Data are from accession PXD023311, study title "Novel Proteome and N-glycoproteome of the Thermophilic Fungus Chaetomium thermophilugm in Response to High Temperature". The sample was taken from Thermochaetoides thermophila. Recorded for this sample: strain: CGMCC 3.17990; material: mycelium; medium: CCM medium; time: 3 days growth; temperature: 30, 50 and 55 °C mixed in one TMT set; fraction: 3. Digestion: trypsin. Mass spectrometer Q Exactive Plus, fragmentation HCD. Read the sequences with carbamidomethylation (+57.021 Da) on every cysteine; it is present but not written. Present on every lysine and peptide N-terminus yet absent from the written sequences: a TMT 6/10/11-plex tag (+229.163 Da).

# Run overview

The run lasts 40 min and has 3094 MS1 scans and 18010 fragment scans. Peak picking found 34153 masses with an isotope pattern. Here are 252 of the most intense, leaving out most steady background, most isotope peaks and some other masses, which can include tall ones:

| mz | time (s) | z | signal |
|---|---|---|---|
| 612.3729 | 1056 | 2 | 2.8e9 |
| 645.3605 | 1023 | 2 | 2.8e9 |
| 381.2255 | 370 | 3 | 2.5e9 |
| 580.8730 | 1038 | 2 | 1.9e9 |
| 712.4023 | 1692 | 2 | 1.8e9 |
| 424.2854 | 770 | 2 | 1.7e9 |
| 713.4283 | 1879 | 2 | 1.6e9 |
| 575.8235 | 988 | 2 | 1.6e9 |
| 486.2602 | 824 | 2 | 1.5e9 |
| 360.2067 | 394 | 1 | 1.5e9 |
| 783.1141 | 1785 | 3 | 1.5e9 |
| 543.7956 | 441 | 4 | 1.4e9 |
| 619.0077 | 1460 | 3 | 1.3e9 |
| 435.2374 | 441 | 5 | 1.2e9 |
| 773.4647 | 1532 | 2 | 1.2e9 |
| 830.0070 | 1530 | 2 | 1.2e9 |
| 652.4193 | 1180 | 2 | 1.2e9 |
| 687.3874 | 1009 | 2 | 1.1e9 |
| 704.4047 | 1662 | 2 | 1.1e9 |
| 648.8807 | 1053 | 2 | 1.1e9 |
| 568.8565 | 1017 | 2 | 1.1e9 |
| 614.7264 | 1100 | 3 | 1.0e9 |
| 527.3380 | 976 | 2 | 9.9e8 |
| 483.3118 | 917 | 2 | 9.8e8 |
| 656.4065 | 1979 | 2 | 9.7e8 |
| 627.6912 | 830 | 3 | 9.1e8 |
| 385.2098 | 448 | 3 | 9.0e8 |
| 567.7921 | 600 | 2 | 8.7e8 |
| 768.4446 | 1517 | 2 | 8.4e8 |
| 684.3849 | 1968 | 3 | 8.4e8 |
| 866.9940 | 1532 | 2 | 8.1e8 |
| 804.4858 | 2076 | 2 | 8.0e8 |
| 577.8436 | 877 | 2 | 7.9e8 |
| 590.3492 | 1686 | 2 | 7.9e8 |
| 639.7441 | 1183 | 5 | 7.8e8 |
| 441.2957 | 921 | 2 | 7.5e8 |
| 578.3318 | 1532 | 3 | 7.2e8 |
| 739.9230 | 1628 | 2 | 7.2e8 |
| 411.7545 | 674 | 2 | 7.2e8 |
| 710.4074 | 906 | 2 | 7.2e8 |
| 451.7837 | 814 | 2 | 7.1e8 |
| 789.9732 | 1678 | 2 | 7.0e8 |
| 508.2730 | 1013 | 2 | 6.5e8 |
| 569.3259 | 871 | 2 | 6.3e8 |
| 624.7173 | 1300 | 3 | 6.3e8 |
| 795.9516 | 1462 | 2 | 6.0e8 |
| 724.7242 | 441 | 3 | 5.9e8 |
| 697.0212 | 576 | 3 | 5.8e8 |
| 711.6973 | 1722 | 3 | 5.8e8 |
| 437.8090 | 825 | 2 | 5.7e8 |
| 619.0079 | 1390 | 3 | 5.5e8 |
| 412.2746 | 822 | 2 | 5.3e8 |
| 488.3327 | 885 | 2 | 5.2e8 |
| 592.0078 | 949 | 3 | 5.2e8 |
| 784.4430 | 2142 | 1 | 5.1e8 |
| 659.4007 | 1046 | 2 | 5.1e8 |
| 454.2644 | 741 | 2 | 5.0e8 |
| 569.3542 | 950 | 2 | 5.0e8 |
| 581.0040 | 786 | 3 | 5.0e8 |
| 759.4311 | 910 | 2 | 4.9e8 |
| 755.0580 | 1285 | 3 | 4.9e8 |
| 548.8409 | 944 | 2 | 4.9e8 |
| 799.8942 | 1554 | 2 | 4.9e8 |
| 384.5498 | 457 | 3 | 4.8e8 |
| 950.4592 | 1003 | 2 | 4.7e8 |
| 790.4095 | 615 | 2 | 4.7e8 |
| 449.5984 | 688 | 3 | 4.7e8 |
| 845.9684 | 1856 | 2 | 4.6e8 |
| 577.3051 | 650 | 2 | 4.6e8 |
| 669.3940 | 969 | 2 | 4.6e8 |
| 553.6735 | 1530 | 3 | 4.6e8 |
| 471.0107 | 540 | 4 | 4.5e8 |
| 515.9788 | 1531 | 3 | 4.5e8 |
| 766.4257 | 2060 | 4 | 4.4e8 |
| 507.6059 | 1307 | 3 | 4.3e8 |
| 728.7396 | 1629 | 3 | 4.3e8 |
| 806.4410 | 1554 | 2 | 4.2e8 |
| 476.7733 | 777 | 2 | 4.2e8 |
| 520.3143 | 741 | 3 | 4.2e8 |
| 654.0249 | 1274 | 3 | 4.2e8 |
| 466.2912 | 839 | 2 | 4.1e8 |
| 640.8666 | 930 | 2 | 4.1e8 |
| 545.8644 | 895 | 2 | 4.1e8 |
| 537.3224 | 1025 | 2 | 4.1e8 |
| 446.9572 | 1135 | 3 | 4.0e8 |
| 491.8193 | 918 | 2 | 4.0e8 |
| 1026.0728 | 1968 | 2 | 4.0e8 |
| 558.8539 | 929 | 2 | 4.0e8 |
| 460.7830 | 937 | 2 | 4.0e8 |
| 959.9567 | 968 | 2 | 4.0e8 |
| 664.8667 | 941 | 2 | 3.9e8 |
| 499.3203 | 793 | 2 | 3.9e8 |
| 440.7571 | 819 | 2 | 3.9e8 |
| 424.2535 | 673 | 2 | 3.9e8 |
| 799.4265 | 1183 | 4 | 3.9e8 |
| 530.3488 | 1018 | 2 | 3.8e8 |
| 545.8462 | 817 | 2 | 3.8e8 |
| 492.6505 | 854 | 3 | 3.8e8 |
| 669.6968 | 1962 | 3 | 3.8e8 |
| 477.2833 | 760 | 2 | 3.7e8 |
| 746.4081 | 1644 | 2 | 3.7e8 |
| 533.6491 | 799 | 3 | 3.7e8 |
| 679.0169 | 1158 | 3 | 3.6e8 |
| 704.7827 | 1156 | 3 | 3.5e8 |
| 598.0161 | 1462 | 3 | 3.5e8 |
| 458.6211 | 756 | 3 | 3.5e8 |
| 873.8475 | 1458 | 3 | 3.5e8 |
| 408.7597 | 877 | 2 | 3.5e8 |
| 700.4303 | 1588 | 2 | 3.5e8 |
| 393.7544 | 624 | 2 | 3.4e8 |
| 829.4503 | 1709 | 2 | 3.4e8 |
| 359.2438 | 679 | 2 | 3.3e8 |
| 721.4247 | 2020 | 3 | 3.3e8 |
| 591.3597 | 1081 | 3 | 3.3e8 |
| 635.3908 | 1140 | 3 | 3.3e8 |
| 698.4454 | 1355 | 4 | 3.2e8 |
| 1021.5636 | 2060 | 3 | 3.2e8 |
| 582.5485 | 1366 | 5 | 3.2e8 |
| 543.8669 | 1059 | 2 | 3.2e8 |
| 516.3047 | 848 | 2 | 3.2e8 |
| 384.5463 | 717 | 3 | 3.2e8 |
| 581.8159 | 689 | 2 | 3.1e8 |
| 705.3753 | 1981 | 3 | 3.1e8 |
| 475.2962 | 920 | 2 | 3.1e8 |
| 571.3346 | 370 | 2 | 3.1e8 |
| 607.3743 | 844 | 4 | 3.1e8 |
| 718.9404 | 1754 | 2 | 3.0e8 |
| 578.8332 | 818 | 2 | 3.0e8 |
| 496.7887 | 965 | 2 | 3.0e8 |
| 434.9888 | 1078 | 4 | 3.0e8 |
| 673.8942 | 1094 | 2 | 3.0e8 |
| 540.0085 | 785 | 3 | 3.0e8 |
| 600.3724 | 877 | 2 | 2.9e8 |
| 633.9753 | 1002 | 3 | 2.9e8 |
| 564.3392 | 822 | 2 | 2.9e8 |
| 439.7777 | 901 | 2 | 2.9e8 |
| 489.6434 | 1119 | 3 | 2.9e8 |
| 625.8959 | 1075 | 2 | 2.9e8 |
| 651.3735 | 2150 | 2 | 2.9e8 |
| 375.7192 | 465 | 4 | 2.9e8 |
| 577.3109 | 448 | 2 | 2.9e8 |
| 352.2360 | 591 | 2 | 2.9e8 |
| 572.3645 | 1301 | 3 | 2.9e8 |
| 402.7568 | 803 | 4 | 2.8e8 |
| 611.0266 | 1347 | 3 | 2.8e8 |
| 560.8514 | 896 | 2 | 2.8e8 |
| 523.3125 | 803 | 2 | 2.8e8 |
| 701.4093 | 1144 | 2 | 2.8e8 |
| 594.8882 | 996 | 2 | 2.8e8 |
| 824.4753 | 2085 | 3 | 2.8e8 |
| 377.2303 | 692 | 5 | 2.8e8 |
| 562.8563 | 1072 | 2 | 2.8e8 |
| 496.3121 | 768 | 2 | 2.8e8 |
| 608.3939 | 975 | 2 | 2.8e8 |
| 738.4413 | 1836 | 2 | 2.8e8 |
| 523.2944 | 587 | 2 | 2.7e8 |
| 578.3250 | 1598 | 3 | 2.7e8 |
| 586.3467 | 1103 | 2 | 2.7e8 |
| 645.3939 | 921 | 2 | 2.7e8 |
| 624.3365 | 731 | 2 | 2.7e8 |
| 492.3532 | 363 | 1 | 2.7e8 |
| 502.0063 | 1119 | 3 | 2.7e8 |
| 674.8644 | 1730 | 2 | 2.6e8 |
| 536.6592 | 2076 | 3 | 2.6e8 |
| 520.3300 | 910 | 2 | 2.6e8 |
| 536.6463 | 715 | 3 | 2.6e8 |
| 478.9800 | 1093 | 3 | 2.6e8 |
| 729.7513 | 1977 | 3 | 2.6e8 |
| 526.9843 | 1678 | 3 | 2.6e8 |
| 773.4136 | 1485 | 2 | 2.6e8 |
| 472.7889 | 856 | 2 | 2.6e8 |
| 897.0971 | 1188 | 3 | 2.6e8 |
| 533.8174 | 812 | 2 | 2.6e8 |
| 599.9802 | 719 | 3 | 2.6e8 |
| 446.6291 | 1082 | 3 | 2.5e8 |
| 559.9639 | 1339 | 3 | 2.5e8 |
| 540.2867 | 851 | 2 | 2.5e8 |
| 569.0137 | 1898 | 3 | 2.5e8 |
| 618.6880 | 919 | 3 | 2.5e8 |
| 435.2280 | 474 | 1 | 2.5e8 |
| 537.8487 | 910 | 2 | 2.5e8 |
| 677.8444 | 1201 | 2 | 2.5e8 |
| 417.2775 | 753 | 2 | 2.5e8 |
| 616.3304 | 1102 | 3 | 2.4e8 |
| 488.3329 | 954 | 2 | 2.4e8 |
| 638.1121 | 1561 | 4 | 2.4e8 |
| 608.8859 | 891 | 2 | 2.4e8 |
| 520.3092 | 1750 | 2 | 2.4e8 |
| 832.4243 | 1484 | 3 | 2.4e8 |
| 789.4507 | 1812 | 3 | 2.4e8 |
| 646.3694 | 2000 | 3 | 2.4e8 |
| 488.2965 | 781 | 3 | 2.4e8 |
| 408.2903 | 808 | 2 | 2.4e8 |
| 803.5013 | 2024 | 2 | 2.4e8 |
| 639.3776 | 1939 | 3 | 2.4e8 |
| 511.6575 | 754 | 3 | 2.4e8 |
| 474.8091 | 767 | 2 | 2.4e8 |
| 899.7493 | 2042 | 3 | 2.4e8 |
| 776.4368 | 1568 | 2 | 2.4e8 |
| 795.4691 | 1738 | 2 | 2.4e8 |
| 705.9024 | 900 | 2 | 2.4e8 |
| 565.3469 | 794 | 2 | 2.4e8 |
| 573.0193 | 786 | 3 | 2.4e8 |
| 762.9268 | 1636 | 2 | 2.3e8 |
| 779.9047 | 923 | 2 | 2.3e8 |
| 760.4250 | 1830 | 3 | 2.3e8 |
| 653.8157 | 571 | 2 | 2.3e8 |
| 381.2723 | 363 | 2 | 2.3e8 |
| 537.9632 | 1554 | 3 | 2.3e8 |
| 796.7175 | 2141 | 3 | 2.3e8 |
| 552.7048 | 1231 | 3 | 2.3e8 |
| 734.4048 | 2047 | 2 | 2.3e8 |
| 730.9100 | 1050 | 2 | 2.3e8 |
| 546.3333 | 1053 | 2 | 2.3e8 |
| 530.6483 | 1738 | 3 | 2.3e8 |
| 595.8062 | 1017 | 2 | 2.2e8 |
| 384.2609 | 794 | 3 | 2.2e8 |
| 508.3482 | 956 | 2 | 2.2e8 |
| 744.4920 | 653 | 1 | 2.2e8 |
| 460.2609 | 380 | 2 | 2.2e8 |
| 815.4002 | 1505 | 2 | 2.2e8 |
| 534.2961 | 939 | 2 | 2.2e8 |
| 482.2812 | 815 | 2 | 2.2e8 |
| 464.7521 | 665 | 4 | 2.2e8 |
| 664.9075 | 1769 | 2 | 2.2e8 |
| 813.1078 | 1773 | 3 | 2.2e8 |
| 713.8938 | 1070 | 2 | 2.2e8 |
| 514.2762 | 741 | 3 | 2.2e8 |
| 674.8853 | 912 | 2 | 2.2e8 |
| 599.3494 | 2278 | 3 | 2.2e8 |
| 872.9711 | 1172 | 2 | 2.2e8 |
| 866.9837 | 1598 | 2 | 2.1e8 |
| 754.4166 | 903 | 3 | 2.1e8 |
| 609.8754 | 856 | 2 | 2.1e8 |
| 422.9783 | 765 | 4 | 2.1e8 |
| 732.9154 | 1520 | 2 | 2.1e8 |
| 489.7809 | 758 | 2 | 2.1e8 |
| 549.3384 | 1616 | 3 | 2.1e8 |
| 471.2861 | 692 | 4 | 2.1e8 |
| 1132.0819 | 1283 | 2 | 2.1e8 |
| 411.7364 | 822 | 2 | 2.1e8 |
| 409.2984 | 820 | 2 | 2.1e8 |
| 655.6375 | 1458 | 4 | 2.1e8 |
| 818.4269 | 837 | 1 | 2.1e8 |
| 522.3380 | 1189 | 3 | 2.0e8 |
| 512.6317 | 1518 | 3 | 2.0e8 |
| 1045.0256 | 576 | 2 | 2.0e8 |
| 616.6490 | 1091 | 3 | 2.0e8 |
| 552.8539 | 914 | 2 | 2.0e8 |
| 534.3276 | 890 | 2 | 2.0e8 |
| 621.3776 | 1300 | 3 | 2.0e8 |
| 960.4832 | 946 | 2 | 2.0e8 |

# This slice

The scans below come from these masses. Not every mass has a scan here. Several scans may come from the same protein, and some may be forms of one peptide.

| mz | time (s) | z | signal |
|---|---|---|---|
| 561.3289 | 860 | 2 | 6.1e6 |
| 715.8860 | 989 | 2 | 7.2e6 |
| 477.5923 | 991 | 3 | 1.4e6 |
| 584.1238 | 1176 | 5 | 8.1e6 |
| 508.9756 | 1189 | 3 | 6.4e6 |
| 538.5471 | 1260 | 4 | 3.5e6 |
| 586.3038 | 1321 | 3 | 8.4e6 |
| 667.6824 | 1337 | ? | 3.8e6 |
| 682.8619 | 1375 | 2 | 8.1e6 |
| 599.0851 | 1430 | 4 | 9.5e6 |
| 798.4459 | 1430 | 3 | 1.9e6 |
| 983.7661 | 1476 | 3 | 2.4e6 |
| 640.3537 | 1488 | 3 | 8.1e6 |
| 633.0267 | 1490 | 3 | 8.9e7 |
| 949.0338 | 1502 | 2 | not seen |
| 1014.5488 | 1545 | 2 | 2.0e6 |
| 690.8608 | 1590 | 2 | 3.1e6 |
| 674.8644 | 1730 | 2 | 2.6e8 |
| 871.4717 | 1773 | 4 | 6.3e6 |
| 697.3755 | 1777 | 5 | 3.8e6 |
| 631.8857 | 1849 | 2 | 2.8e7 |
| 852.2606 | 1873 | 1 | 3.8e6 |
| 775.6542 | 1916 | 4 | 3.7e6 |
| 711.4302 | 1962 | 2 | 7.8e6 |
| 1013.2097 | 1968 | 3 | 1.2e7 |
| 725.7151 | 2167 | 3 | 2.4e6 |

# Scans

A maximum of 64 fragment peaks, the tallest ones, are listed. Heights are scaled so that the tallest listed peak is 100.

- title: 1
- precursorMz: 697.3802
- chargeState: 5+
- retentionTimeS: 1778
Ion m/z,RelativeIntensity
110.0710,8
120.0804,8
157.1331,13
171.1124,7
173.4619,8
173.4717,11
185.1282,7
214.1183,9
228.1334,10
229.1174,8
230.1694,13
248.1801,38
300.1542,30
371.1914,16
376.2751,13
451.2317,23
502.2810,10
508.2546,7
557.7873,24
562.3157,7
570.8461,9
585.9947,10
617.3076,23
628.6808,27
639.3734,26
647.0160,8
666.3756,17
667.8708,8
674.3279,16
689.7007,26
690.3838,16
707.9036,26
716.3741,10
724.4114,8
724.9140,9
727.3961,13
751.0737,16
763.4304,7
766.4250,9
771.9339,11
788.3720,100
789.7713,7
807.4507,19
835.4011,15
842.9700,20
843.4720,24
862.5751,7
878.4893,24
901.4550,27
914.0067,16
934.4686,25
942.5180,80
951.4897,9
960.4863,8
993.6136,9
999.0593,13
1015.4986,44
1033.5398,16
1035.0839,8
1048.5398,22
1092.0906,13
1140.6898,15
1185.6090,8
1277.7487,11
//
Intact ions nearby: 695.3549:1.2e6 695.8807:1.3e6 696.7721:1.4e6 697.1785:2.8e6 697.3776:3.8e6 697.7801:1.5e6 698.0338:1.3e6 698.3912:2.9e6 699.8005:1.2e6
Peak annotations: 951.4897: y8 | 1048.5398: y9 | 667.8708: b8^2 | 724.4114: b9^2 | 647.0160: b14^3 | 689.7007: b15^3 | 727.3961: b16^3 | 751.0737: b17^3 | 878.4893: b21^3 | 110.0710: H immonium | 120.0804: F immonium | 230.1694: cleaved tag | 724.9140: b9^2 M+1
Matches:
1) DKEAVDAFLPAHGEQLAAIPTDVNFVTR, probability 0.90
Source protein: Nucleoporin NUP49 (NUP49, G0S4X2, Chaetomium thermophilum)

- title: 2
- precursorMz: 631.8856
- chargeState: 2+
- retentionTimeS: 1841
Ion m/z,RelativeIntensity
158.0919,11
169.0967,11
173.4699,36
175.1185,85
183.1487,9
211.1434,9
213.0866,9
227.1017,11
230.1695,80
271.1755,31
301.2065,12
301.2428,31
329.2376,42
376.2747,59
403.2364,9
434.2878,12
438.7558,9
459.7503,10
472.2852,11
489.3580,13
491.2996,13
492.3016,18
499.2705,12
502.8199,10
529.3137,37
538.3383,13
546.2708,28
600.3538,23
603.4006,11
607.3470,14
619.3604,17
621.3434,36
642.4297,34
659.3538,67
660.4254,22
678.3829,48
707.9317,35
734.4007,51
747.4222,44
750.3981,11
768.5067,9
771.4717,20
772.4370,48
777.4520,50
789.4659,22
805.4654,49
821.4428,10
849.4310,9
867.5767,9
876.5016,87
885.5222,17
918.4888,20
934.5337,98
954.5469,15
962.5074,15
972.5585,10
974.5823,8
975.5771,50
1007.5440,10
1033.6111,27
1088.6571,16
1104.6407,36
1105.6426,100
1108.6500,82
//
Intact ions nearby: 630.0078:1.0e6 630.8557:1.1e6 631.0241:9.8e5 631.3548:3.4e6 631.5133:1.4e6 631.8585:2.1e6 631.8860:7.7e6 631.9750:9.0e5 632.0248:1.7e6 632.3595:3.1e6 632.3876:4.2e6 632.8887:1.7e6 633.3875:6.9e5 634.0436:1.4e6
Peak annotations: 175.1185: y1 | 642.4297: y6 | 771.4717: y7 | 934.5337: y8 | 329.2376: b1 | 492.3016: b2 | 621.3434: b3 | 805.4654: b5 | 876.5016: b6 | 975.5771: b7 | 1088.6571: b8 | 158.0919: y1-NH3 | 271.1755: y2-NH3 | 301.2428: a1 | 230.1695: cleaved tag
Matches:
1) VYELAAVLR, probability 0.99
Source protein: Nucleoporin NUP49 (NUP49, G0S4X2, Chaetomium thermophilum)

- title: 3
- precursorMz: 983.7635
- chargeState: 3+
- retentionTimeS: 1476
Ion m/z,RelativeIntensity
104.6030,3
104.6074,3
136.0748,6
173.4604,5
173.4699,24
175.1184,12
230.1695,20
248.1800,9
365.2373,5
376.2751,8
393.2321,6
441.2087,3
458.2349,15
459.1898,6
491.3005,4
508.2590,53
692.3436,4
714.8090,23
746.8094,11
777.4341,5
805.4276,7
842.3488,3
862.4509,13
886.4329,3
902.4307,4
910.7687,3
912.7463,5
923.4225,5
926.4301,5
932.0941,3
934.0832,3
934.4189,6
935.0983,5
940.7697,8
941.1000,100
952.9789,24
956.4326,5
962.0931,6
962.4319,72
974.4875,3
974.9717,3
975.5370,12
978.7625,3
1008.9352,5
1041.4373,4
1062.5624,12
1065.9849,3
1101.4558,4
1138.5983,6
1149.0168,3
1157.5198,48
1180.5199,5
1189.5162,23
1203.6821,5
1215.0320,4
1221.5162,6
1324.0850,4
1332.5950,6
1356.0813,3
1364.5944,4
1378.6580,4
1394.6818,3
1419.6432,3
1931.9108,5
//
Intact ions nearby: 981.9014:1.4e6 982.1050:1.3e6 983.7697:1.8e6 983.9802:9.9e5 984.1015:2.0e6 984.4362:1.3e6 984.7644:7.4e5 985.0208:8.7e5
Peak annotations: 175.1184: y1 | 458.2349: y4 | 746.8094: y11^2 | 1221.5162: y20^2 | 393.2321: b1 | 508.2590: b2 | 692.3436: b4 | 805.4276: b5 | 862.4509: b6 | 975.5370: b7 | 1138.5983: b8 | 441.2087: y4-NH3 | 714.8090: y11-CH4SO^2 | 1189.5162: y20-CH4SO^2 | 365.2373: a1 | 777.4341: a5 | 962.4319: p-CH4SO^3 | 136.0748: Y immonium | 230.1695: cleaved tag
Matches:
1) YDPSIGIYGM(ox)DFYCCM(ox)TRPGER, probability 0.90
Source protein: Large ribosomal subunit protein uL5 (HT_0072970, G0SHQ2, Chaetomium thermophilum)

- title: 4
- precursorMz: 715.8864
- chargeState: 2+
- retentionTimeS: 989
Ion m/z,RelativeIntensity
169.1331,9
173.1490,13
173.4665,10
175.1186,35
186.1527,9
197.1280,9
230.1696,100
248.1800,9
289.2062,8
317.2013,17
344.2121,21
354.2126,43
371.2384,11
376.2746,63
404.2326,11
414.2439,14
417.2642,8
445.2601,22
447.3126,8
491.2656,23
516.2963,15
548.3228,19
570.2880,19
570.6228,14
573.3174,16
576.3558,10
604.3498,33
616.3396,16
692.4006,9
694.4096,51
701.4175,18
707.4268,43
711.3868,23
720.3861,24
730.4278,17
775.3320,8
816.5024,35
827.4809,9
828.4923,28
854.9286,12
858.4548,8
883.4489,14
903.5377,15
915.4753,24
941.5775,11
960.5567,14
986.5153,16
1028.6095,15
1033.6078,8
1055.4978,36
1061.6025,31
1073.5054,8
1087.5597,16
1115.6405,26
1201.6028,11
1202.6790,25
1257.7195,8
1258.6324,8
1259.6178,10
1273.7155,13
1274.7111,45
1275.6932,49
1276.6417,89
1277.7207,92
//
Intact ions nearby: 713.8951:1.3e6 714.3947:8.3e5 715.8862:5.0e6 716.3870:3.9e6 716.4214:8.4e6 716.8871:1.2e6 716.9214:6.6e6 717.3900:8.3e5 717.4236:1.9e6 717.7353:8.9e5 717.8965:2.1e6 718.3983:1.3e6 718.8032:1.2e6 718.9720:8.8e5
Peak annotations: 376.2746: y1 | 548.3228: y3 | 711.3868: y4 | 858.4548: y5 | 915.4753: y6 | 986.5153: y7 | 1087.5597: y8 | 344.2121: b1 | 445.2601: b2 | 516.2963: b3 | 573.3174: b4 | 720.3861: b5 | 883.4489: b6 | 1055.4978: b8 | 417.2642: a2 | 230.1696: cleaved tag
Matches:
1) NTAGFYGDK, probability 0.99
Source protein: Short chain dehydrogenase-like protein (CTHT_0014840, G0S1U4, Chaetomium thermophilum)

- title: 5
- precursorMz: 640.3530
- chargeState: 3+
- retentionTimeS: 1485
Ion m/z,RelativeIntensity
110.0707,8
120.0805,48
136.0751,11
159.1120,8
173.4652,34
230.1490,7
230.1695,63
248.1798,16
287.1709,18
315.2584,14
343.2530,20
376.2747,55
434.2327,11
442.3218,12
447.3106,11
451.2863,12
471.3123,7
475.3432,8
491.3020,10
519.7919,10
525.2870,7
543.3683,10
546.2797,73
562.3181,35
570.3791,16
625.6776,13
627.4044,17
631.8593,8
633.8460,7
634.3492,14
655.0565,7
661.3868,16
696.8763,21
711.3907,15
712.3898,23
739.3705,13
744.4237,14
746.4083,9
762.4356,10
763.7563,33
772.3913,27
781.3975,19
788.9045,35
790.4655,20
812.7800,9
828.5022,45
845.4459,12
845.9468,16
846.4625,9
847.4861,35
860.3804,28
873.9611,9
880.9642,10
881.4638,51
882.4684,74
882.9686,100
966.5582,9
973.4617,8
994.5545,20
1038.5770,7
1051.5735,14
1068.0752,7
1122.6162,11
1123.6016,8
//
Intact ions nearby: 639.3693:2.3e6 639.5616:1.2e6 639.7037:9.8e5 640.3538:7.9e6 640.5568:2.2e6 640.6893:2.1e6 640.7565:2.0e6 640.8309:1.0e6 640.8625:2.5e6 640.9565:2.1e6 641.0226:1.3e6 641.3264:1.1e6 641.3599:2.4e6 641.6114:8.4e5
Peak annotations: no ion series assigned
Matches: no reliable match

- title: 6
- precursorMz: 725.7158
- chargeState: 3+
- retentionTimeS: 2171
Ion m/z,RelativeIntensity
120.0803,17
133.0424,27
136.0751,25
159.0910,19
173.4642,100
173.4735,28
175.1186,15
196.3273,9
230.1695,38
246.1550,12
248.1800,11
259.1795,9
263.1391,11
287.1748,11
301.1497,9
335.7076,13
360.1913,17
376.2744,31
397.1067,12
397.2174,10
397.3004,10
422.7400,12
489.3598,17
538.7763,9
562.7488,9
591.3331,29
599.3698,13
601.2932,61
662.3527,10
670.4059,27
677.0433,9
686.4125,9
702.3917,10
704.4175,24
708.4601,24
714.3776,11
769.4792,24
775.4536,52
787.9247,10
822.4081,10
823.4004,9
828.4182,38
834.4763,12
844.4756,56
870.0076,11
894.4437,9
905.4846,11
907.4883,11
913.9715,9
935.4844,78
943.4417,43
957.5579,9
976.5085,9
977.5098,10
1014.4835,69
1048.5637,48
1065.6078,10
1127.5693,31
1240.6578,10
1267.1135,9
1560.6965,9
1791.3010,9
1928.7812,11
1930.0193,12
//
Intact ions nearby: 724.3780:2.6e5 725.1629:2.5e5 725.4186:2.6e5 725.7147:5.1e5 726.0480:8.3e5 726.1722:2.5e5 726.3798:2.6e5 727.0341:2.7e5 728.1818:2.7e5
Peak annotations: 175.1186: y1 | 246.1550: y2 | 601.2932: y5 | 301.1497: y5^2 | 714.3776: y6 | 828.4182: y7 | 943.4417: y8 | 1014.4835: y9 | 1127.5693: y10 | 1240.6578: y11 | 591.3331: b3 | 704.4175: b4 | 775.4536: b5 | 935.4844: b6 | 1048.5637: b7 | 686.4125: b4-H2O | 907.4883: a6 | 120.0803: F immonium | 133.0424: C(cam) immonium | 230.1695: cleaved tag
Matches:
1) VFDLACLLADNLPEEAR, probability 0.99
Source protein: Mediator of RNA polymerase II transcription subunit 12 (CTHT_0013970, G0S1K9, Chaetomium thermophilum)

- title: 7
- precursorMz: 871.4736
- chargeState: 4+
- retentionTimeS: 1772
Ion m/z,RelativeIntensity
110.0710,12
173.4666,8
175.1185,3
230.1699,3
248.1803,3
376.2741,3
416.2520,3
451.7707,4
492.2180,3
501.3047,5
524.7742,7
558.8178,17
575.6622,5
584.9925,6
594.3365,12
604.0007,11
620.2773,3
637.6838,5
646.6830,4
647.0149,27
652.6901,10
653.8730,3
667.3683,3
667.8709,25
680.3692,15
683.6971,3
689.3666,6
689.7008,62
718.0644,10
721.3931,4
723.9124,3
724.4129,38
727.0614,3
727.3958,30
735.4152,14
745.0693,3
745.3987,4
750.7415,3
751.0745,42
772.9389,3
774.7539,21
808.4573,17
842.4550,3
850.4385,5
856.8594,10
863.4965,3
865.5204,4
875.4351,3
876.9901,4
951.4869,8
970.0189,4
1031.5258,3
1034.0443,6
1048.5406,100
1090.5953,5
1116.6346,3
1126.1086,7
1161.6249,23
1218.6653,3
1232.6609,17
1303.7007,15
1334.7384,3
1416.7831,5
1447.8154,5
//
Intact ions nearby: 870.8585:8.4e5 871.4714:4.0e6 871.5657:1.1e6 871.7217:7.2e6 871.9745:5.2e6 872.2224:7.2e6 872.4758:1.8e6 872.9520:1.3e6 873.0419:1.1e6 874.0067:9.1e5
The same neutral mass as scan 1, in a different charge state and at about the same time. Recurring here: that scan's b8^2, b9^2, b14^3, b15^3, b16^3, b17^3, y8 and y9.
Peak annotations: 175.1185: y1 | 735.4152: y6 | 850.4385: y7 | 951.4869: y8 | 1048.5406: y9 | 524.7742: y9^2 | 1161.6249: y10 | 1232.6609: y11 | 1303.7007: y12 | 1416.7831: y13 | 416.2520: b3^2 | 451.7707: b4^2 | 501.3047: b5^2 | 1116.6346: b6 | 558.8178: b6^2 | 594.3365: b7^2 | 1334.7384: b8 | 667.8709: b8^2 | 1447.8154: b9 | 724.4129: b9^2 | 772.9389: b10^2 | 808.4573: b11^2 | 876.9901: b12^2 | 584.9925: b12^3 | 604.0007: b13^3 | 970.0189: b14^2 | 647.0149: b14^3 | 1034.0443: b15^2 | 689.7008: b15^3 | 1090.5953: b16^2 | 727.3958: b16^3 | 1126.1086: b17^2 | 751.0745: b17^3 | 774.7539: b18^3 | 492.2180: internal PAHGE | 620.2773: internal PAHGEQ | 110.0710: H immonium | 230.1699: cleaved tag
Matches:
1) DKEAVDAFLPAHGEQLAAIPTDVNFVTR, probability 0.99
Source protein: Nucleoporin NUP49 (NUP49, G0S4X2, Chaetomium thermophilum)

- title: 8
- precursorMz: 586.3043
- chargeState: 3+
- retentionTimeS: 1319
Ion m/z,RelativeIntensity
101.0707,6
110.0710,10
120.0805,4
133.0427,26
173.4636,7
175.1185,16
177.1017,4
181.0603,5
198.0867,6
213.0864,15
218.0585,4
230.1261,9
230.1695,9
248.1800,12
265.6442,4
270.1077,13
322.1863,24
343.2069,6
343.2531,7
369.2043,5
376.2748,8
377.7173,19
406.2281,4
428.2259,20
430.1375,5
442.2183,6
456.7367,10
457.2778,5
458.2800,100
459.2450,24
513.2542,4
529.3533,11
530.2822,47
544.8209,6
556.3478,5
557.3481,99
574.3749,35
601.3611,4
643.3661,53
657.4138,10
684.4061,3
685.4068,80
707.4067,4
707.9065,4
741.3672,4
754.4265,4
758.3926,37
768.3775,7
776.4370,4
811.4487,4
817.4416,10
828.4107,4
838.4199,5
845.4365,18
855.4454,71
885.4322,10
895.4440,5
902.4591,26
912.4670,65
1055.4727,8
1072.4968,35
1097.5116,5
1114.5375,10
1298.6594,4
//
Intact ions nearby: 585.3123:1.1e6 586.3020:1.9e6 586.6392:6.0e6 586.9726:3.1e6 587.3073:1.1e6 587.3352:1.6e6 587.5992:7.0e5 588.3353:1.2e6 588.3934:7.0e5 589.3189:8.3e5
Peak annotations: 175.1185: y1 | 322.1863: y2 | 459.2450: y3 | 230.1261: y3^2 | 530.2822: y4 | 265.6442: y4^2 | 643.3661: y5 | 758.3926: y6 | 855.4454: y7 | 428.2259: y7^2 | 912.4670: y8 | 456.7367: y8^2 | 1072.4968: y9 | 343.2531: b1 | 458.2800: b2 | 557.3481: b3 | 685.4068: b4 | 845.4365: b5 | 902.4591: b6 | 1114.5375: b8 | 1298.6594: b10 | 442.2183: y3-NH3 | 513.2542: y4-NH3 | 741.3672: y6-NH3 | 838.4199: y7-NH3 | 895.4440: y8-NH3 | 1055.4727: y9-NH3 | 828.4107: b5-NH3 | 885.4322: b6-NH3 | 1097.5116: b8-NH3 | 529.3533: a3 | 657.4138: a4 | 817.4416: a5 | 213.0864: internal PD | 218.0585: internal CG | 270.1077: internal GPD | 430.1375: internal CGPD | 101.0707: Q immonium | 110.0710: H immonium | 120.0805: F immonium | 133.0427: C(cam) immonium | 230.1695: cleaved tag
Matches:
1) LDVQCGPDLAHFR, probability 0.99
Source protein: UDP-N-acetylglucosamine transferase subunit ALG13 (ALG13, G0S9I9, Chaetomium thermophilum)

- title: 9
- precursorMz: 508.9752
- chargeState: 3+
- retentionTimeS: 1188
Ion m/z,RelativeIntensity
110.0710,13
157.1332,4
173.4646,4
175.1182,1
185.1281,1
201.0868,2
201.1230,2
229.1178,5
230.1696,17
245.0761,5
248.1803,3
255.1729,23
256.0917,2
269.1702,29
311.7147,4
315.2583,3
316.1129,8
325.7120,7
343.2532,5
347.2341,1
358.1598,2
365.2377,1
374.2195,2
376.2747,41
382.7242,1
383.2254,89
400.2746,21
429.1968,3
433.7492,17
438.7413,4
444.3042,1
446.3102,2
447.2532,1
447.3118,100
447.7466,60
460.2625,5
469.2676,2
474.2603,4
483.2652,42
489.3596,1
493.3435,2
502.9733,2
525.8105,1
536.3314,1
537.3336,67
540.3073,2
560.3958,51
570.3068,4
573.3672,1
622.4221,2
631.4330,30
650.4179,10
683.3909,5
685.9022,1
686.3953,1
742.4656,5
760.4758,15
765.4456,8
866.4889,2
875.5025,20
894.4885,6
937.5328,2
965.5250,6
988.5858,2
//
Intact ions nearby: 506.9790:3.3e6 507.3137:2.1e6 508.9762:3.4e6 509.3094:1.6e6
Peak annotations: 376.2747: y1 | 447.3118: y2 | 560.3958: y3 | 631.4330: y4 | 760.4758: y5 | 875.5025: y6 | 988.5858: y7 | 343.2532: b1 | 400.2746: b2 | 537.3336: b3 | 269.1702: b3^2 | 650.4179: b4 | 325.7120: b4^2 | 765.4456: b5 | 383.2254: b5^2 | 894.4885: b6 | 447.7466: b6^2 | 965.5250: b7 | 483.2652: b7^2 | 742.4656: y5-H2O | 374.2195: b5-H2O^2 | 438.7413: b6-H2O^2 | 474.2603: b7-H2O^2 | 315.2583: a1 | 622.4221: a4 | 866.4889: a6 | 937.5328: a7 | 502.9733: p-H2O^3 | 157.1332: internal AL-CO | 185.1281: internal AL | 201.0868: internal EA | 201.1230: internal LD-CO | 229.1178: internal LD | 245.0761: internal DE | 316.1129: internal DEA | 358.1598: internal LDE | 429.1968: internal LDEA | 110.0710: H immonium | 230.1696: cleaved tag
Matches:
1) IGHLDEALAK, probability 0.99
Source protein: UDP-N-acetylglucosamine transferase subunit ALG13 (ALG13, G0S9I9, Chaetomium thermophilum)

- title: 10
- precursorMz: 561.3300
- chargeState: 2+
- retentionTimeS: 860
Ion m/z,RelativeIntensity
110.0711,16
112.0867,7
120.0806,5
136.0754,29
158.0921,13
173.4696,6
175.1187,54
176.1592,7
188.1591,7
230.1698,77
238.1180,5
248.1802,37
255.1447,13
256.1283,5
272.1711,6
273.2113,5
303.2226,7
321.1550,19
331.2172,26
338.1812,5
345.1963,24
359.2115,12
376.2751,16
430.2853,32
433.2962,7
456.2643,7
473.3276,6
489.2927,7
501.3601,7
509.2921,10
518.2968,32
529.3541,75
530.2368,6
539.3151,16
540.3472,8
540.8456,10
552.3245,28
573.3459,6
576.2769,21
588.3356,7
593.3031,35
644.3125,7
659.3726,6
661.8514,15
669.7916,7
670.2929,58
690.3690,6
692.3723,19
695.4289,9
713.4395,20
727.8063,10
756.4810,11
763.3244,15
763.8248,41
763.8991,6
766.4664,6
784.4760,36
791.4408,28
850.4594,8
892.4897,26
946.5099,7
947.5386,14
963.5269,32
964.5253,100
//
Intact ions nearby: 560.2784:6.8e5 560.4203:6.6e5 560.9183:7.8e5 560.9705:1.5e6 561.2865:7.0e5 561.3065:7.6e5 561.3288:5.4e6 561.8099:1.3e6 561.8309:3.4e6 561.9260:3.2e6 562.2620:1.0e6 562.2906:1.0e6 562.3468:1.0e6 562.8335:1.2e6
Peak annotations: 175.1187: y1 | 338.1812: y2 | 593.3031: y5 | 692.3723: y6 | 791.4408: y7 | 331.2172: b1 | 430.2853: b2 | 529.3541: b3 | 713.4395: b5 | 784.4760: b6 | 947.5386: b7 | 158.0921: y1-NH3 | 321.1550: y2-NH3 | 576.2769: y5-NH3 | 695.4289: b5-H2O | 766.4664: b6-H2O | 303.2226: a1 | 501.3601: a3 | 756.4810: a6 | 552.3245: p-H2O^2 | 238.1180: internal PSA-H2O | 256.1283: internal PSA | 112.0867: R-NH3 immonium | 136.0754: Y immonium | 230.1698: cleaved tag
Matches:
1) TVVPSAYR, probability 0.99
Source protein: Voltage-gated chloride channel-like protein (CTHT_0070490, G0SHL8, Chaetomium thermophilum)

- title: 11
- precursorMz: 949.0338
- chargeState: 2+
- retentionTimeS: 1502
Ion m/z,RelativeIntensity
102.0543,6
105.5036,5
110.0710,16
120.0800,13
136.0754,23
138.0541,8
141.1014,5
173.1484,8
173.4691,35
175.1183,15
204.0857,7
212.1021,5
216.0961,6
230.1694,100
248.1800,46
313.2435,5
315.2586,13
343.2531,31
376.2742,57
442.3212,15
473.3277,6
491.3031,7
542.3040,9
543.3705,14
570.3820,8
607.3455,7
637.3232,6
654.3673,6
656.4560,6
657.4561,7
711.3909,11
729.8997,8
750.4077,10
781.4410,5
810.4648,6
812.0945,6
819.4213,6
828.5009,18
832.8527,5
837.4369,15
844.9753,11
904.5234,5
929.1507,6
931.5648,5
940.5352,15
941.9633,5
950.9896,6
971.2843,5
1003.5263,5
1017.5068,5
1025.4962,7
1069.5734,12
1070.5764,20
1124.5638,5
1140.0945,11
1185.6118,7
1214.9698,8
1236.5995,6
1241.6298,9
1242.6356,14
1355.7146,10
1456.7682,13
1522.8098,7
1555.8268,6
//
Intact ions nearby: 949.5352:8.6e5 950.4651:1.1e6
Peak annotations: 376.2742: y1 | 491.3031: y2 | 654.3673: y3 | 711.3909: y4 | 810.4648: y5 | 1069.5734: y8 | 1241.6298: y10 | 343.2531: b1 | 442.3212: b2 | 543.3705: b3 | 656.4560: b4 | 828.5009: b6 | 315.2586: a1 | 940.5352: p-NH3^2 | 136.0754: Y immonium | 230.1694: cleaved tag
Matches:
1) IVTLGDGTTVGYDK, probability 0.99
Source protein: UDP-galactopyranose mutase-like protein (CTHT_0002740, G0RZF1, Chaetomium thermophilum)

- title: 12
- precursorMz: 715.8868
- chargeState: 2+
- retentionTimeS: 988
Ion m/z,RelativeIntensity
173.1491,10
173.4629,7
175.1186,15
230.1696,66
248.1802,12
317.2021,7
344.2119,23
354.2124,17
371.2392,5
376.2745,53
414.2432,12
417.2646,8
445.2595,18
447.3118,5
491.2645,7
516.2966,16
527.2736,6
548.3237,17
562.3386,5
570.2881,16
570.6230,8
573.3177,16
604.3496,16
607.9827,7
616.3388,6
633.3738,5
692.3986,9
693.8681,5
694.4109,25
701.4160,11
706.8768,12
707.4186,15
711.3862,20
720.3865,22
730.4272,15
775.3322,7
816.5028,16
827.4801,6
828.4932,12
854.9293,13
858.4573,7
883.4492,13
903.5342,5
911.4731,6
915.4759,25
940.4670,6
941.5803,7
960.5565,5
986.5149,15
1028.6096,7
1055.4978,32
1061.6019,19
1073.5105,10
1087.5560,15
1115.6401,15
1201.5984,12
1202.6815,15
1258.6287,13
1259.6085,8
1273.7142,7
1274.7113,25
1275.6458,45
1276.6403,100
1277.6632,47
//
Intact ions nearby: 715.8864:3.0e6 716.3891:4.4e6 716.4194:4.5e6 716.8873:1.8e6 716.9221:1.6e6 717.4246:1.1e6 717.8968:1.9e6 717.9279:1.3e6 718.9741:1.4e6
Same precursor as scan 4 and at about the same time. Shared peaks include scan 4's b8, y1, y3, y4, y5, y6, y7 and y8.
Peak annotations: 376.2745: y1 | 548.3237: y3 | 711.3862: y4 | 858.4573: y5 | 915.4759: y6 | 986.5149: y7 | 1087.5560: y8 | 344.2119: b1 | 445.2595: b2 | 516.2966: b3 | 573.3177: b4 | 720.3865: b5 | 883.4492: b6 | 940.4670: b7 | 1055.4978: b8 | 417.2646: a2 | 706.8768: p-H2O^2 | 230.1696: cleaved tag
Matches:
1) NTAGFYGDK, probability 0.99
Source protein: Short chain dehydrogenase-like protein (CTHT_0014840, G0S1U4, Chaetomium thermophilum)

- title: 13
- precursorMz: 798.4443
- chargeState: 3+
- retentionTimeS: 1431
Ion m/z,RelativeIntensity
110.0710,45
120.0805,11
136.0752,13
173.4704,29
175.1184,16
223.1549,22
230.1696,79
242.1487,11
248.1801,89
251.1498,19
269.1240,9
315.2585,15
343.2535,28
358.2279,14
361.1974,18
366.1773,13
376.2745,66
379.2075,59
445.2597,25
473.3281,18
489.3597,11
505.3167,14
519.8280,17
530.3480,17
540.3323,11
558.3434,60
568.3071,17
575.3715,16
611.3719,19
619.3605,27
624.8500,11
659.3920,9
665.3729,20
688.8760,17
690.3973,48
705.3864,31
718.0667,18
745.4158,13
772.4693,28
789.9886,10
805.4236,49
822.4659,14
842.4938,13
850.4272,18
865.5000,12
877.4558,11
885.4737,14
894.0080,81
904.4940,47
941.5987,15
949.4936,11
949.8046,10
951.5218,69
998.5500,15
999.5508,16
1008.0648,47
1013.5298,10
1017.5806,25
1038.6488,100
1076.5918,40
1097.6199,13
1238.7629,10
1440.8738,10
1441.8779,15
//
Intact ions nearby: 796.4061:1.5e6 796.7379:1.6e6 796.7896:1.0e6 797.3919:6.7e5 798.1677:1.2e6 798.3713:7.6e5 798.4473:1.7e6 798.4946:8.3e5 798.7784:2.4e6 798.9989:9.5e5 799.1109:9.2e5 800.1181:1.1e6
Peak annotations: 376.2745: y1 | 505.3167: y2 | 619.3605: y3 | 690.3973: y4 | 805.4236: y5 | 904.4940: y6 | 1017.5806: y7 | 343.2535: b1 | 688.8760: b10^2 | 745.4158: b11^2 | 315.2585: a1 | 366.1773: internal HID | 379.2075: internal QHI | 110.0710: H immonium | 230.1696: cleaved tag
Matches:
1) LQHIDGPSWLIVDANEK, probability 0.99
Source protein: UDP-galactopyranose mutase-like protein (CTHT_0002740, G0RZF1, Chaetomium thermophilum)
Probably mixed in: QSLPPNLQIK (2+), giving 445.2597: b2 | 489.3597: y2 | 558.3434: b3 | 941.5987: y6 | 1038.6488: y7 | 1238.7629: y9

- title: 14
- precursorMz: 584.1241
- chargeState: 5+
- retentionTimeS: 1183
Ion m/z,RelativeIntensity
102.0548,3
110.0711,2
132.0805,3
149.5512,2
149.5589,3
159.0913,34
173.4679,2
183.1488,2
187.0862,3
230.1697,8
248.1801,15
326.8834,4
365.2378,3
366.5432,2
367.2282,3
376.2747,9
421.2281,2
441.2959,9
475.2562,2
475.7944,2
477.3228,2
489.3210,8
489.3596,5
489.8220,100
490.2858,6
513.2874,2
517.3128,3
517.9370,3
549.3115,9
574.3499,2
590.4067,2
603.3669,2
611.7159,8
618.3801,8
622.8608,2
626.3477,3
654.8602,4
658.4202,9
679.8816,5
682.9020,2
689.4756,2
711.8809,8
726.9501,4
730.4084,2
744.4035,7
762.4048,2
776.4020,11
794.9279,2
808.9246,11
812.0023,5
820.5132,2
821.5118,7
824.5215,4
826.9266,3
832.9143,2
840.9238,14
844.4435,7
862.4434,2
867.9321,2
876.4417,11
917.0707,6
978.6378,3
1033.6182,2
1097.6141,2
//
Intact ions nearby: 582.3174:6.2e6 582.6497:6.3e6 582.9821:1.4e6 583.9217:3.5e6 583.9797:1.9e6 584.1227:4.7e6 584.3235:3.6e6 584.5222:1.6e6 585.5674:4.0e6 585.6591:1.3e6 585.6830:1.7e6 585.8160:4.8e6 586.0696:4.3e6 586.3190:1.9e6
Peak annotations: no ion series assigned
Matches: unidentified

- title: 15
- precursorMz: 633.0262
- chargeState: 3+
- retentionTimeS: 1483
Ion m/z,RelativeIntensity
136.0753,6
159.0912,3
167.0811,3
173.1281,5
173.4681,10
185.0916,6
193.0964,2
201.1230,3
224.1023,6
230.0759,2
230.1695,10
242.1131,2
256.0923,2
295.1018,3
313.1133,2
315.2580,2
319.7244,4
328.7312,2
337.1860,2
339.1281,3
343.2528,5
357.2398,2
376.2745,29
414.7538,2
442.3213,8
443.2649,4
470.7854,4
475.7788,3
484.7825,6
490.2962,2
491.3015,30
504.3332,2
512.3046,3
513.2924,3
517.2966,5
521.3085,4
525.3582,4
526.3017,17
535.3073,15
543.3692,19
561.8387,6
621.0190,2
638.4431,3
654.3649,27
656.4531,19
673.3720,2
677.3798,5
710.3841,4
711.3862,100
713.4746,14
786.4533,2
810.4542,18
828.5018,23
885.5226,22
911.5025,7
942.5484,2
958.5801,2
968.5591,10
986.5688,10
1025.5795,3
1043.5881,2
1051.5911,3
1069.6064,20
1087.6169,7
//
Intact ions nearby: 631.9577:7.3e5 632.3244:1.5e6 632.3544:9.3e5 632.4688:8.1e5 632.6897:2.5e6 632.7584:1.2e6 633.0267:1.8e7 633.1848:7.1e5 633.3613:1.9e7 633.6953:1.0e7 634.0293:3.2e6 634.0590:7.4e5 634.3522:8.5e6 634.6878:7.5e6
The same neutral mass as scan 11, in a different charge state and at about the same time. Recurring here: that scan's b3, b4, b6, y1, y2, y3, y4 and y5.
Peak annotations: 376.2745: y1 | 491.3015: y2 | 654.3649: y3 | 711.3862: y4 | 810.4542: y5 | 911.5025: y6 | 343.2528: b1 | 442.3213: b2 | 543.3692: b3 | 656.4531: b4 | 713.4746: b5 | 828.5018: b6 | 885.5226: b7 | 986.5688: b8 | 1087.6169: b9 | 525.3582: b3-H2O | 638.4431: b4-H2O | 968.5591: b8-H2O | 1069.6064: b9-H2O | 315.2580: a1 | 958.5801: a8 | 173.1281: internal VT-CO | 201.1230: internal VT | 230.0759: internal GDG | 136.0753: Y immonium | 230.1695: cleaved tag
Matches:
1) IVTLGDGTTVGYDK, probability 0.99
Source protein: UDP-galactopyranose mutase-like protein (CTHT_0002740, G0RZF1, Chaetomium thermophilum)

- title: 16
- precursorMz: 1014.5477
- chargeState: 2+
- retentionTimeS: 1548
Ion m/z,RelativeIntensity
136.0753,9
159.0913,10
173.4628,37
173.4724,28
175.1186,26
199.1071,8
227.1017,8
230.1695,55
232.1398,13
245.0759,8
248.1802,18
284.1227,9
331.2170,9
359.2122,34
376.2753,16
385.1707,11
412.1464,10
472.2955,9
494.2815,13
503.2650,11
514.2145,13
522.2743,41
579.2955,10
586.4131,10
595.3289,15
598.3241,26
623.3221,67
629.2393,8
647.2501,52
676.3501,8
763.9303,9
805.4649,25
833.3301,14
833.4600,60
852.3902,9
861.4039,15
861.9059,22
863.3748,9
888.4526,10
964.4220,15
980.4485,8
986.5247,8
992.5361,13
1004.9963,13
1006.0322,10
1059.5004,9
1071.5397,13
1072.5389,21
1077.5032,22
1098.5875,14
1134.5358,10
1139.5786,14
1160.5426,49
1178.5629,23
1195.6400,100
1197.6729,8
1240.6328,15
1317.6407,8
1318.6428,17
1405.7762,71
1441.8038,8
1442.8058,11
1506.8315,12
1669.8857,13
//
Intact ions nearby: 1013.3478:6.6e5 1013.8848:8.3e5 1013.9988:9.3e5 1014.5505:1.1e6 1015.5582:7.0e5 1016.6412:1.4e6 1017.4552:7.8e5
Peak annotations: 175.1186: y1 | 232.1398: y2 | 888.4526: y9 | 1098.5875: y11 | 1195.6400: y12 | 598.3241: y12^2 | 1405.7762: y14 | 1506.8315: y15 | 1669.8857: y16 | 359.2122: b1 | 522.2743: b2 | 623.3221: b3 | 833.4600: b5 | 1197.6729: b9 | 331.2170: a1 | 494.2815: a2 | 595.3289: a3 | 805.4649: a5 | 1006.0322: p-NH3^2 | 199.1071: internal TP | 136.0753: Y immonium | 230.1695: cleaved tag
Matches:
1) EYTPLPPLGIQASAEGR, probability 0.99
Source protein: FAD-binding FR-type domain-containing protein (CTHT_0067640, G0SGU8, Chaetomium thermophilum)

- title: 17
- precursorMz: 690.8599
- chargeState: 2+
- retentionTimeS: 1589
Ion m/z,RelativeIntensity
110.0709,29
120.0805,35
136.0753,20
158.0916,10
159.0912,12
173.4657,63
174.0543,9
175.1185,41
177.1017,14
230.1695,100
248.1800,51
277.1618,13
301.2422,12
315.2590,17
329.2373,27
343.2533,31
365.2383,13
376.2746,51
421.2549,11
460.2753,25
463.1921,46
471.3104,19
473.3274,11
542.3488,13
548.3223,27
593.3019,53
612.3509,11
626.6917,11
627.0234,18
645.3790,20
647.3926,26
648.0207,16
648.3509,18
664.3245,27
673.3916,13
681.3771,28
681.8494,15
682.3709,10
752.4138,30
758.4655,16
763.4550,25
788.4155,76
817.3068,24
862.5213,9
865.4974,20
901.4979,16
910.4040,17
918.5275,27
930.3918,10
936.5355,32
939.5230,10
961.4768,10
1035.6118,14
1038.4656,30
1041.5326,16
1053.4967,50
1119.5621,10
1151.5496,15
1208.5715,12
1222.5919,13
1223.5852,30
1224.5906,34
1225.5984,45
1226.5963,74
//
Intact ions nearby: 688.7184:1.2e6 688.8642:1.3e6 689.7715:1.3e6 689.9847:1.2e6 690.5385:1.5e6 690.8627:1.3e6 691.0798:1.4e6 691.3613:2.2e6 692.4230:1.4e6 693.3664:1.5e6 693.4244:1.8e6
Peak annotations: 175.1185: y1 | 593.3019: y4 | 910.4040: y7 | 1038.4656: y8 | 343.2533: b1 | 471.3104: b2 | 542.3488: b3 | 673.3916: b4 | 788.4155: b5 | 901.4979: b6 | 1119.5621: b7 | 158.0916: y1-NH3 | 463.1921: y3-NH3 | 315.2590: a1 | 681.8494: p-H2O^2 | 159.0912: W immonium | 230.1695: cleaved tag
Matches:
1) LQAMDIW(diox)SR, probability 0.90
Source protein: UDP-galactopyranose mutase-like protein (CTHT_0002740, G0RZF1, Chaetomium thermophilum)

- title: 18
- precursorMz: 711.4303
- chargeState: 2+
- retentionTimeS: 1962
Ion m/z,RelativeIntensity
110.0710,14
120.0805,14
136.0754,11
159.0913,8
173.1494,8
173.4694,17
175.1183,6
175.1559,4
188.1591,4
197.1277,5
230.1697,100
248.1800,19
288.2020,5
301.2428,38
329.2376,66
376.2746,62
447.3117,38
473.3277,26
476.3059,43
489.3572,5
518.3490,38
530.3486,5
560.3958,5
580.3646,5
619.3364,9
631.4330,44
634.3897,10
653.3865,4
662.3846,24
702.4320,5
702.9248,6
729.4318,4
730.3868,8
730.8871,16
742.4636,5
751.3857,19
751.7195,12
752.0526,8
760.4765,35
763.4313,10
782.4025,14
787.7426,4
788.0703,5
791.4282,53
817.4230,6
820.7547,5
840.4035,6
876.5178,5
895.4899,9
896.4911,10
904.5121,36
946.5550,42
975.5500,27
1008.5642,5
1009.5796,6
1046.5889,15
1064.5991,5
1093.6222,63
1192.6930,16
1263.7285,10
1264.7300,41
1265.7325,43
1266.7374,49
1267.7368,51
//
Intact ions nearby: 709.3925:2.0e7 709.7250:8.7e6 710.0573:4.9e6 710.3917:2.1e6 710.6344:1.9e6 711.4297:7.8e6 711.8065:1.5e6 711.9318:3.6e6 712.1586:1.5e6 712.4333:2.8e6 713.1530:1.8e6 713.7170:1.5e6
Peak annotations: 376.2746: y1 | 447.3117: y2 | 518.3490: y3 | 631.4330: y4 | 760.4765: y5 | 946.5550: y6 | 1093.6222: y7 | 329.2376: b1 | 476.3059: b2 | 662.3846: b3 | 791.4282: b4 | 904.5121: b5 | 975.5500: b6 | 1046.5889: b7 | 742.4636: y5-H2O | 301.2428: a1 | 634.3897: a3 | 763.4313: a4 | 876.5178: a5 | 702.4320: p-H2O^2 | 120.0805: F immonium | 159.0913: W immonium | 230.1697: cleaved tag
Matches:
1) VFWELAAK, probability 0.99
Source protein: Glycosyl hydrolase (CTHT_0073320, G0SHT7, Chaetomium thermophilum)

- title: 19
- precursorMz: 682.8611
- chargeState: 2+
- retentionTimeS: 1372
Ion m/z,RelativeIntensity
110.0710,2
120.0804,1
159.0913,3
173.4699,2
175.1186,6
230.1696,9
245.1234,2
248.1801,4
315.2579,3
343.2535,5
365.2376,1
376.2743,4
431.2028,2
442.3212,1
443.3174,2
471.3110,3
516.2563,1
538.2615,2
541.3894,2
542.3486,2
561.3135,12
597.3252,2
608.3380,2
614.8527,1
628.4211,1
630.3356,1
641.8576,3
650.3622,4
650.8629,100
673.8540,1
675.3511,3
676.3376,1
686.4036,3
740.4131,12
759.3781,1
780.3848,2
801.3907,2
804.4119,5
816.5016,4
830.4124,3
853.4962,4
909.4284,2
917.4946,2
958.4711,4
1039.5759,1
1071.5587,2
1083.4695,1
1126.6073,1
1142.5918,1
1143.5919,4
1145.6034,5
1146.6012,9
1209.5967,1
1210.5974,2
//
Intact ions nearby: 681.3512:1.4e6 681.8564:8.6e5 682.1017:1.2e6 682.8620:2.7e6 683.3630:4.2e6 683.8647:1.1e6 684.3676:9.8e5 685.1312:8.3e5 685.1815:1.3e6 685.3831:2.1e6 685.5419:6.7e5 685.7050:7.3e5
Compared with scan 17, this peptide measures about 16.00 Da lighter. Recurring here: that scan's b1, b2, b3 and y1.
Peak annotations: 175.1186: y1 | 561.3135: y4 | 676.3376: y5 | 343.2535: b1 | 471.3110: b2 | 542.3486: b3 | 804.4119: b5 | 917.4946: b6 | 245.1234: y2-NH3 | 431.2028: y3-NH3 | 759.3781: y6-CH4SO | 830.4124: y7-CH4SO | 958.4711: y8-CH4SO | 740.4131: b5-CH4SO | 853.4962: b6-CH4SO | 1039.5759: b7-CH4SO | 1126.6073: b8-CH4SO | 315.2579: a1 | 443.3174: a2 | 650.8629: p-CH4SO^2 | 673.8540: p-H2O^2 | 159.0913: W immonium | 230.1696: cleaved tag
Matches:
1) LQAM(ox)DIWSR, probability 0.99
Source protein: UDP-galactopyranose mutase-like protein (CTHT_0002740, G0RZF1, Chaetomium thermophilum)

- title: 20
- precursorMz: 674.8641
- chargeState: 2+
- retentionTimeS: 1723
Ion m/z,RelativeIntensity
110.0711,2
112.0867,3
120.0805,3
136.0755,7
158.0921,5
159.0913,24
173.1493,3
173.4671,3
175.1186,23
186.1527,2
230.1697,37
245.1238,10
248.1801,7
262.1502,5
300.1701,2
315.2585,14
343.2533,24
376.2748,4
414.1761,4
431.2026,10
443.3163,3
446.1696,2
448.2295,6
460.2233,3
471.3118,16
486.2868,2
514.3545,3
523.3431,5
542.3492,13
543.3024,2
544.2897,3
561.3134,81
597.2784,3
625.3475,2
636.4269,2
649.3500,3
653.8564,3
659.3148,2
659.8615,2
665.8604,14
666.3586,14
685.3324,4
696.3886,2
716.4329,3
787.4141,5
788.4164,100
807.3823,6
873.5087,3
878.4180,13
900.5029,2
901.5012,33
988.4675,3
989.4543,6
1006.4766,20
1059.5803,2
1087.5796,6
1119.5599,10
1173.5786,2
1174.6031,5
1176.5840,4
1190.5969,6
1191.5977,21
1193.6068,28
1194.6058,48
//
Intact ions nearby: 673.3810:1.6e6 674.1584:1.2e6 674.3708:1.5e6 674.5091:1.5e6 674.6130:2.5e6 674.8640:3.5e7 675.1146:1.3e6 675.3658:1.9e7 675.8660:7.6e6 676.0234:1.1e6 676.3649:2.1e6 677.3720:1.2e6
Compared with scan 19, this peptide measures about 15.99 Da lighter. The peaks in common include that scan's b1, b2, b3, y1 and y4. Shifted by that mass: scan 19's b5 to 788.4164, b6 to 901.5012.
Peak annotations: 175.1186: y1 | 262.1502: y2 | 448.2295: y3 | 561.3134: y4 | 807.3823: y6 | 878.4180: y7 | 1006.4766: y8 | 343.2533: b1 | 471.3118: b2 | 542.3492: b3 | 788.4164: b5 | 901.5012: b6 | 1087.5796: b7 | 1174.6031: b8 | 158.0921: y1-NH3 | 245.1238: y2-NH3 | 431.2026: y3-NH3 | 543.3024: y4-H2O | 544.2897: y4-NH3 | 659.3148: y5-NH3 | 988.4675: y8-H2O | 989.4543: y8-NH3 | 315.2585: a1 | 443.3163: a2 | 514.3545: a3 | 873.5087: a6 | 1059.5803: a7 | 665.8604: p-H2O^2 | 300.1701: internal IW | 446.1696: internal QAMD | 112.0867: R-NH3 immonium | 159.0913: W immonium | 230.1697: cleaved tag | 666.3586: p-H2O^2 M+1
Matches:
1) LQAMDIWSR, probability 0.99
Source protein: UDP-galactopyranose mutase-like protein (CTHT_0002740, G0RZF1, Chaetomium thermophilum)

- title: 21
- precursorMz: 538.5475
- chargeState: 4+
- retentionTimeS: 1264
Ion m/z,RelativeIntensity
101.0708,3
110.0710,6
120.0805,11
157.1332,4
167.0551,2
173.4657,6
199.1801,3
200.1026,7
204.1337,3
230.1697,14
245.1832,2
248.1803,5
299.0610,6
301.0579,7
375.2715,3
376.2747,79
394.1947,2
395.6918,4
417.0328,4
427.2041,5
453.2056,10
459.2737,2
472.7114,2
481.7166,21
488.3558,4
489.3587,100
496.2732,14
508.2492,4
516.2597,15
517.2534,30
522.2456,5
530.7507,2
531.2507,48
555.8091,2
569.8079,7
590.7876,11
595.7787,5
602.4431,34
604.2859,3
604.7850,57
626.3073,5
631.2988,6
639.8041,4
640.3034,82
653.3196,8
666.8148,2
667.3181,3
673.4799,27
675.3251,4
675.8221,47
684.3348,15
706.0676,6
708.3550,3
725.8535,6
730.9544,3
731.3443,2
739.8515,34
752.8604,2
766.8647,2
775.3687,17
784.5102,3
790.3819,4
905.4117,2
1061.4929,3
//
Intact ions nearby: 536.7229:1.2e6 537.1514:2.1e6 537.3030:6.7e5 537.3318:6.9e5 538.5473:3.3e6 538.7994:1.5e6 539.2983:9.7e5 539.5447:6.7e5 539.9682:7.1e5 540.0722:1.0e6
Peak annotations: 376.2747: y1 | 489.3587: y2 | 245.1832: y2^2 | 602.4431: y3 | 673.4799: y4 | 516.2597: b3 | 653.3196: b4 | 790.3819: b5 | 395.6918: b5^2 | 905.4117: b6 | 453.2056: b6^2 | 481.7166: b7^2 | 1061.4929: b8 | 531.2507: b8^2 | 604.7850: b9^2 | 640.3034: b10^2 | 427.2041: b10^3 | 675.8221: b11^2 | 739.8515: b12^2 | 775.3687: b13^2 | 517.2534: b13^3 | 784.5102: y5-NH3 | 472.7114: b7-H2O^2 | 522.2456: b8-H2O^2 | 595.7787: b9-H2O^2 | 631.2988: b10-H2O^2 | 666.8148: b11-H2O^2 | 731.3443: b12-NH3^2 | 200.1026: internal AQ | 101.0708: Q immonium | 110.0710: H immonium | 120.0805: F immonium | 230.1697: cleaved tag | 667.3181: b11-H2O^2 M+1
Matches:
1) NGDHHDGVFAAQALLK, probability 0.99
Source protein: Glutamine amidotransferase domain-containing protein (CTHT_0035590, G0S6Z5, Chaetomium thermophilum)

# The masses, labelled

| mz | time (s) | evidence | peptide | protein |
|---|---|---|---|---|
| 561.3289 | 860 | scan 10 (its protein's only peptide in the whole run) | TVVPSAYR | Voltage-gated chloride channel-like protein (G0SHL8) (rests on one peptide) |
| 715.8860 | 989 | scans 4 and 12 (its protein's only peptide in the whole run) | NTAGFYGDK | Short chain dehydrogenase-like protein (G0S1U4) (rests on one peptide) |
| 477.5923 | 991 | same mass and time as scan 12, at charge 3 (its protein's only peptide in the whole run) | NTAGFYGDK | Short chain dehydrogenase-like protein (G0S1U4) (rests on one peptide) |
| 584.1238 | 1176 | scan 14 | unassigned | - |
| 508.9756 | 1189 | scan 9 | IGHLDEALAK | ALG13 |
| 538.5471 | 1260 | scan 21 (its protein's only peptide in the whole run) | NGDHHDGVFAAQALLK | Glutamine amidotransferase domain-containing protein (G0S6Z5) (rests on one peptide) |
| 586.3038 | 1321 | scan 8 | LDVQCGPDLAHFR | ALG13 |
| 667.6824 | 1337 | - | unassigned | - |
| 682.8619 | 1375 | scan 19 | LQAM(ox)DIWSR | UDP-galactopyranose mutase-like protein (G0RZF1) |
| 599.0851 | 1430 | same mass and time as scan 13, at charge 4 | LQHIDGPSWLIVDANEK | UDP-galactopyranose mutase-like protein (G0RZF1) |
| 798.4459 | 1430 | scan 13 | LQHIDGPSWLIVDANEK | UDP-galactopyranose mutase-like protein (G0RZF1) |
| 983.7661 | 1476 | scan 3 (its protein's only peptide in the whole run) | YDPSIGIYGM(ox)DFYCCM(ox)TRPGER | HT_0072970 (rests on one peptide) |
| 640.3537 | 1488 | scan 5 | unassigned | - |
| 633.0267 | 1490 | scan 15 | IVTLGDGTTVGYDK | UDP-galactopyranose mutase-like protein (G0RZF1) |
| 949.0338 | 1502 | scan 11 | IVTLGDGTTVGYDK | UDP-galactopyranose mutase-like protein (G0RZF1) |
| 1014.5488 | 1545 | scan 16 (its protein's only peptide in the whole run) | EYTPLPPLGIQASAEGR | FAD-binding FR-type domain-containing protein (G0SGU8) (rests on one peptide) |
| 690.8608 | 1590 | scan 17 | LQAMDIW(diox)SR | UDP-galactopyranose mutase-like protein (G0RZF1) |
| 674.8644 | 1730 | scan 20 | LQAMDIWSR | UDP-galactopyranose mutase-like protein (G0RZF1) |
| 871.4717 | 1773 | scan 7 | DKEAVDAFLPAHGEQLAAIPTDVNFVTR | NUP49 |
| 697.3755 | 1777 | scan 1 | DKEAVDAFLPAHGEQLAAIPTDVNFVTR | NUP49 |
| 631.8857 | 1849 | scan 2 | VYELAAVLR | NUP49 |
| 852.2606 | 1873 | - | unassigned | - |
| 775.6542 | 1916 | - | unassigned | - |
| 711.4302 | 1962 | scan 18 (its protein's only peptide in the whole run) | VFWELAAK | Glycosyl hydrolase (G0SHT7) (rests on one peptide) |
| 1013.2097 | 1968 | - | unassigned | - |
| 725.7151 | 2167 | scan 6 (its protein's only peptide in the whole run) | VFDLACLLADNLPEEAR | Mediator of RNA polymerase II transcription subunit 12 (G0S1K9) (rests on one peptide) |

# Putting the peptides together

- Scans 1, 2 and 7: 2 peptides of Nucleoporin NUP49 (NUP49, G0S4X2, Chaetomium thermophilum). These scans cover residues 265-292 and 429-437 of its 470 residues.
- Scans 8 and 9: 2 peptides of UDP-N-acetylglucosamine transferase subunit ALG13 (ALG13, G0S9I9, Chaetomium thermophilum). These scans cover residues 54-66 and 158-167 of its 245 residues.
- Scans 11, 13, 15, 17, 19 and 20: 3 peptides of UDP-galactopyranose mutase-like protein (CTHT_0002740, G0RZF1, Chaetomium thermophilum). These scans cover residues 24-40, 249-262 and 435-443 of its 515 residues.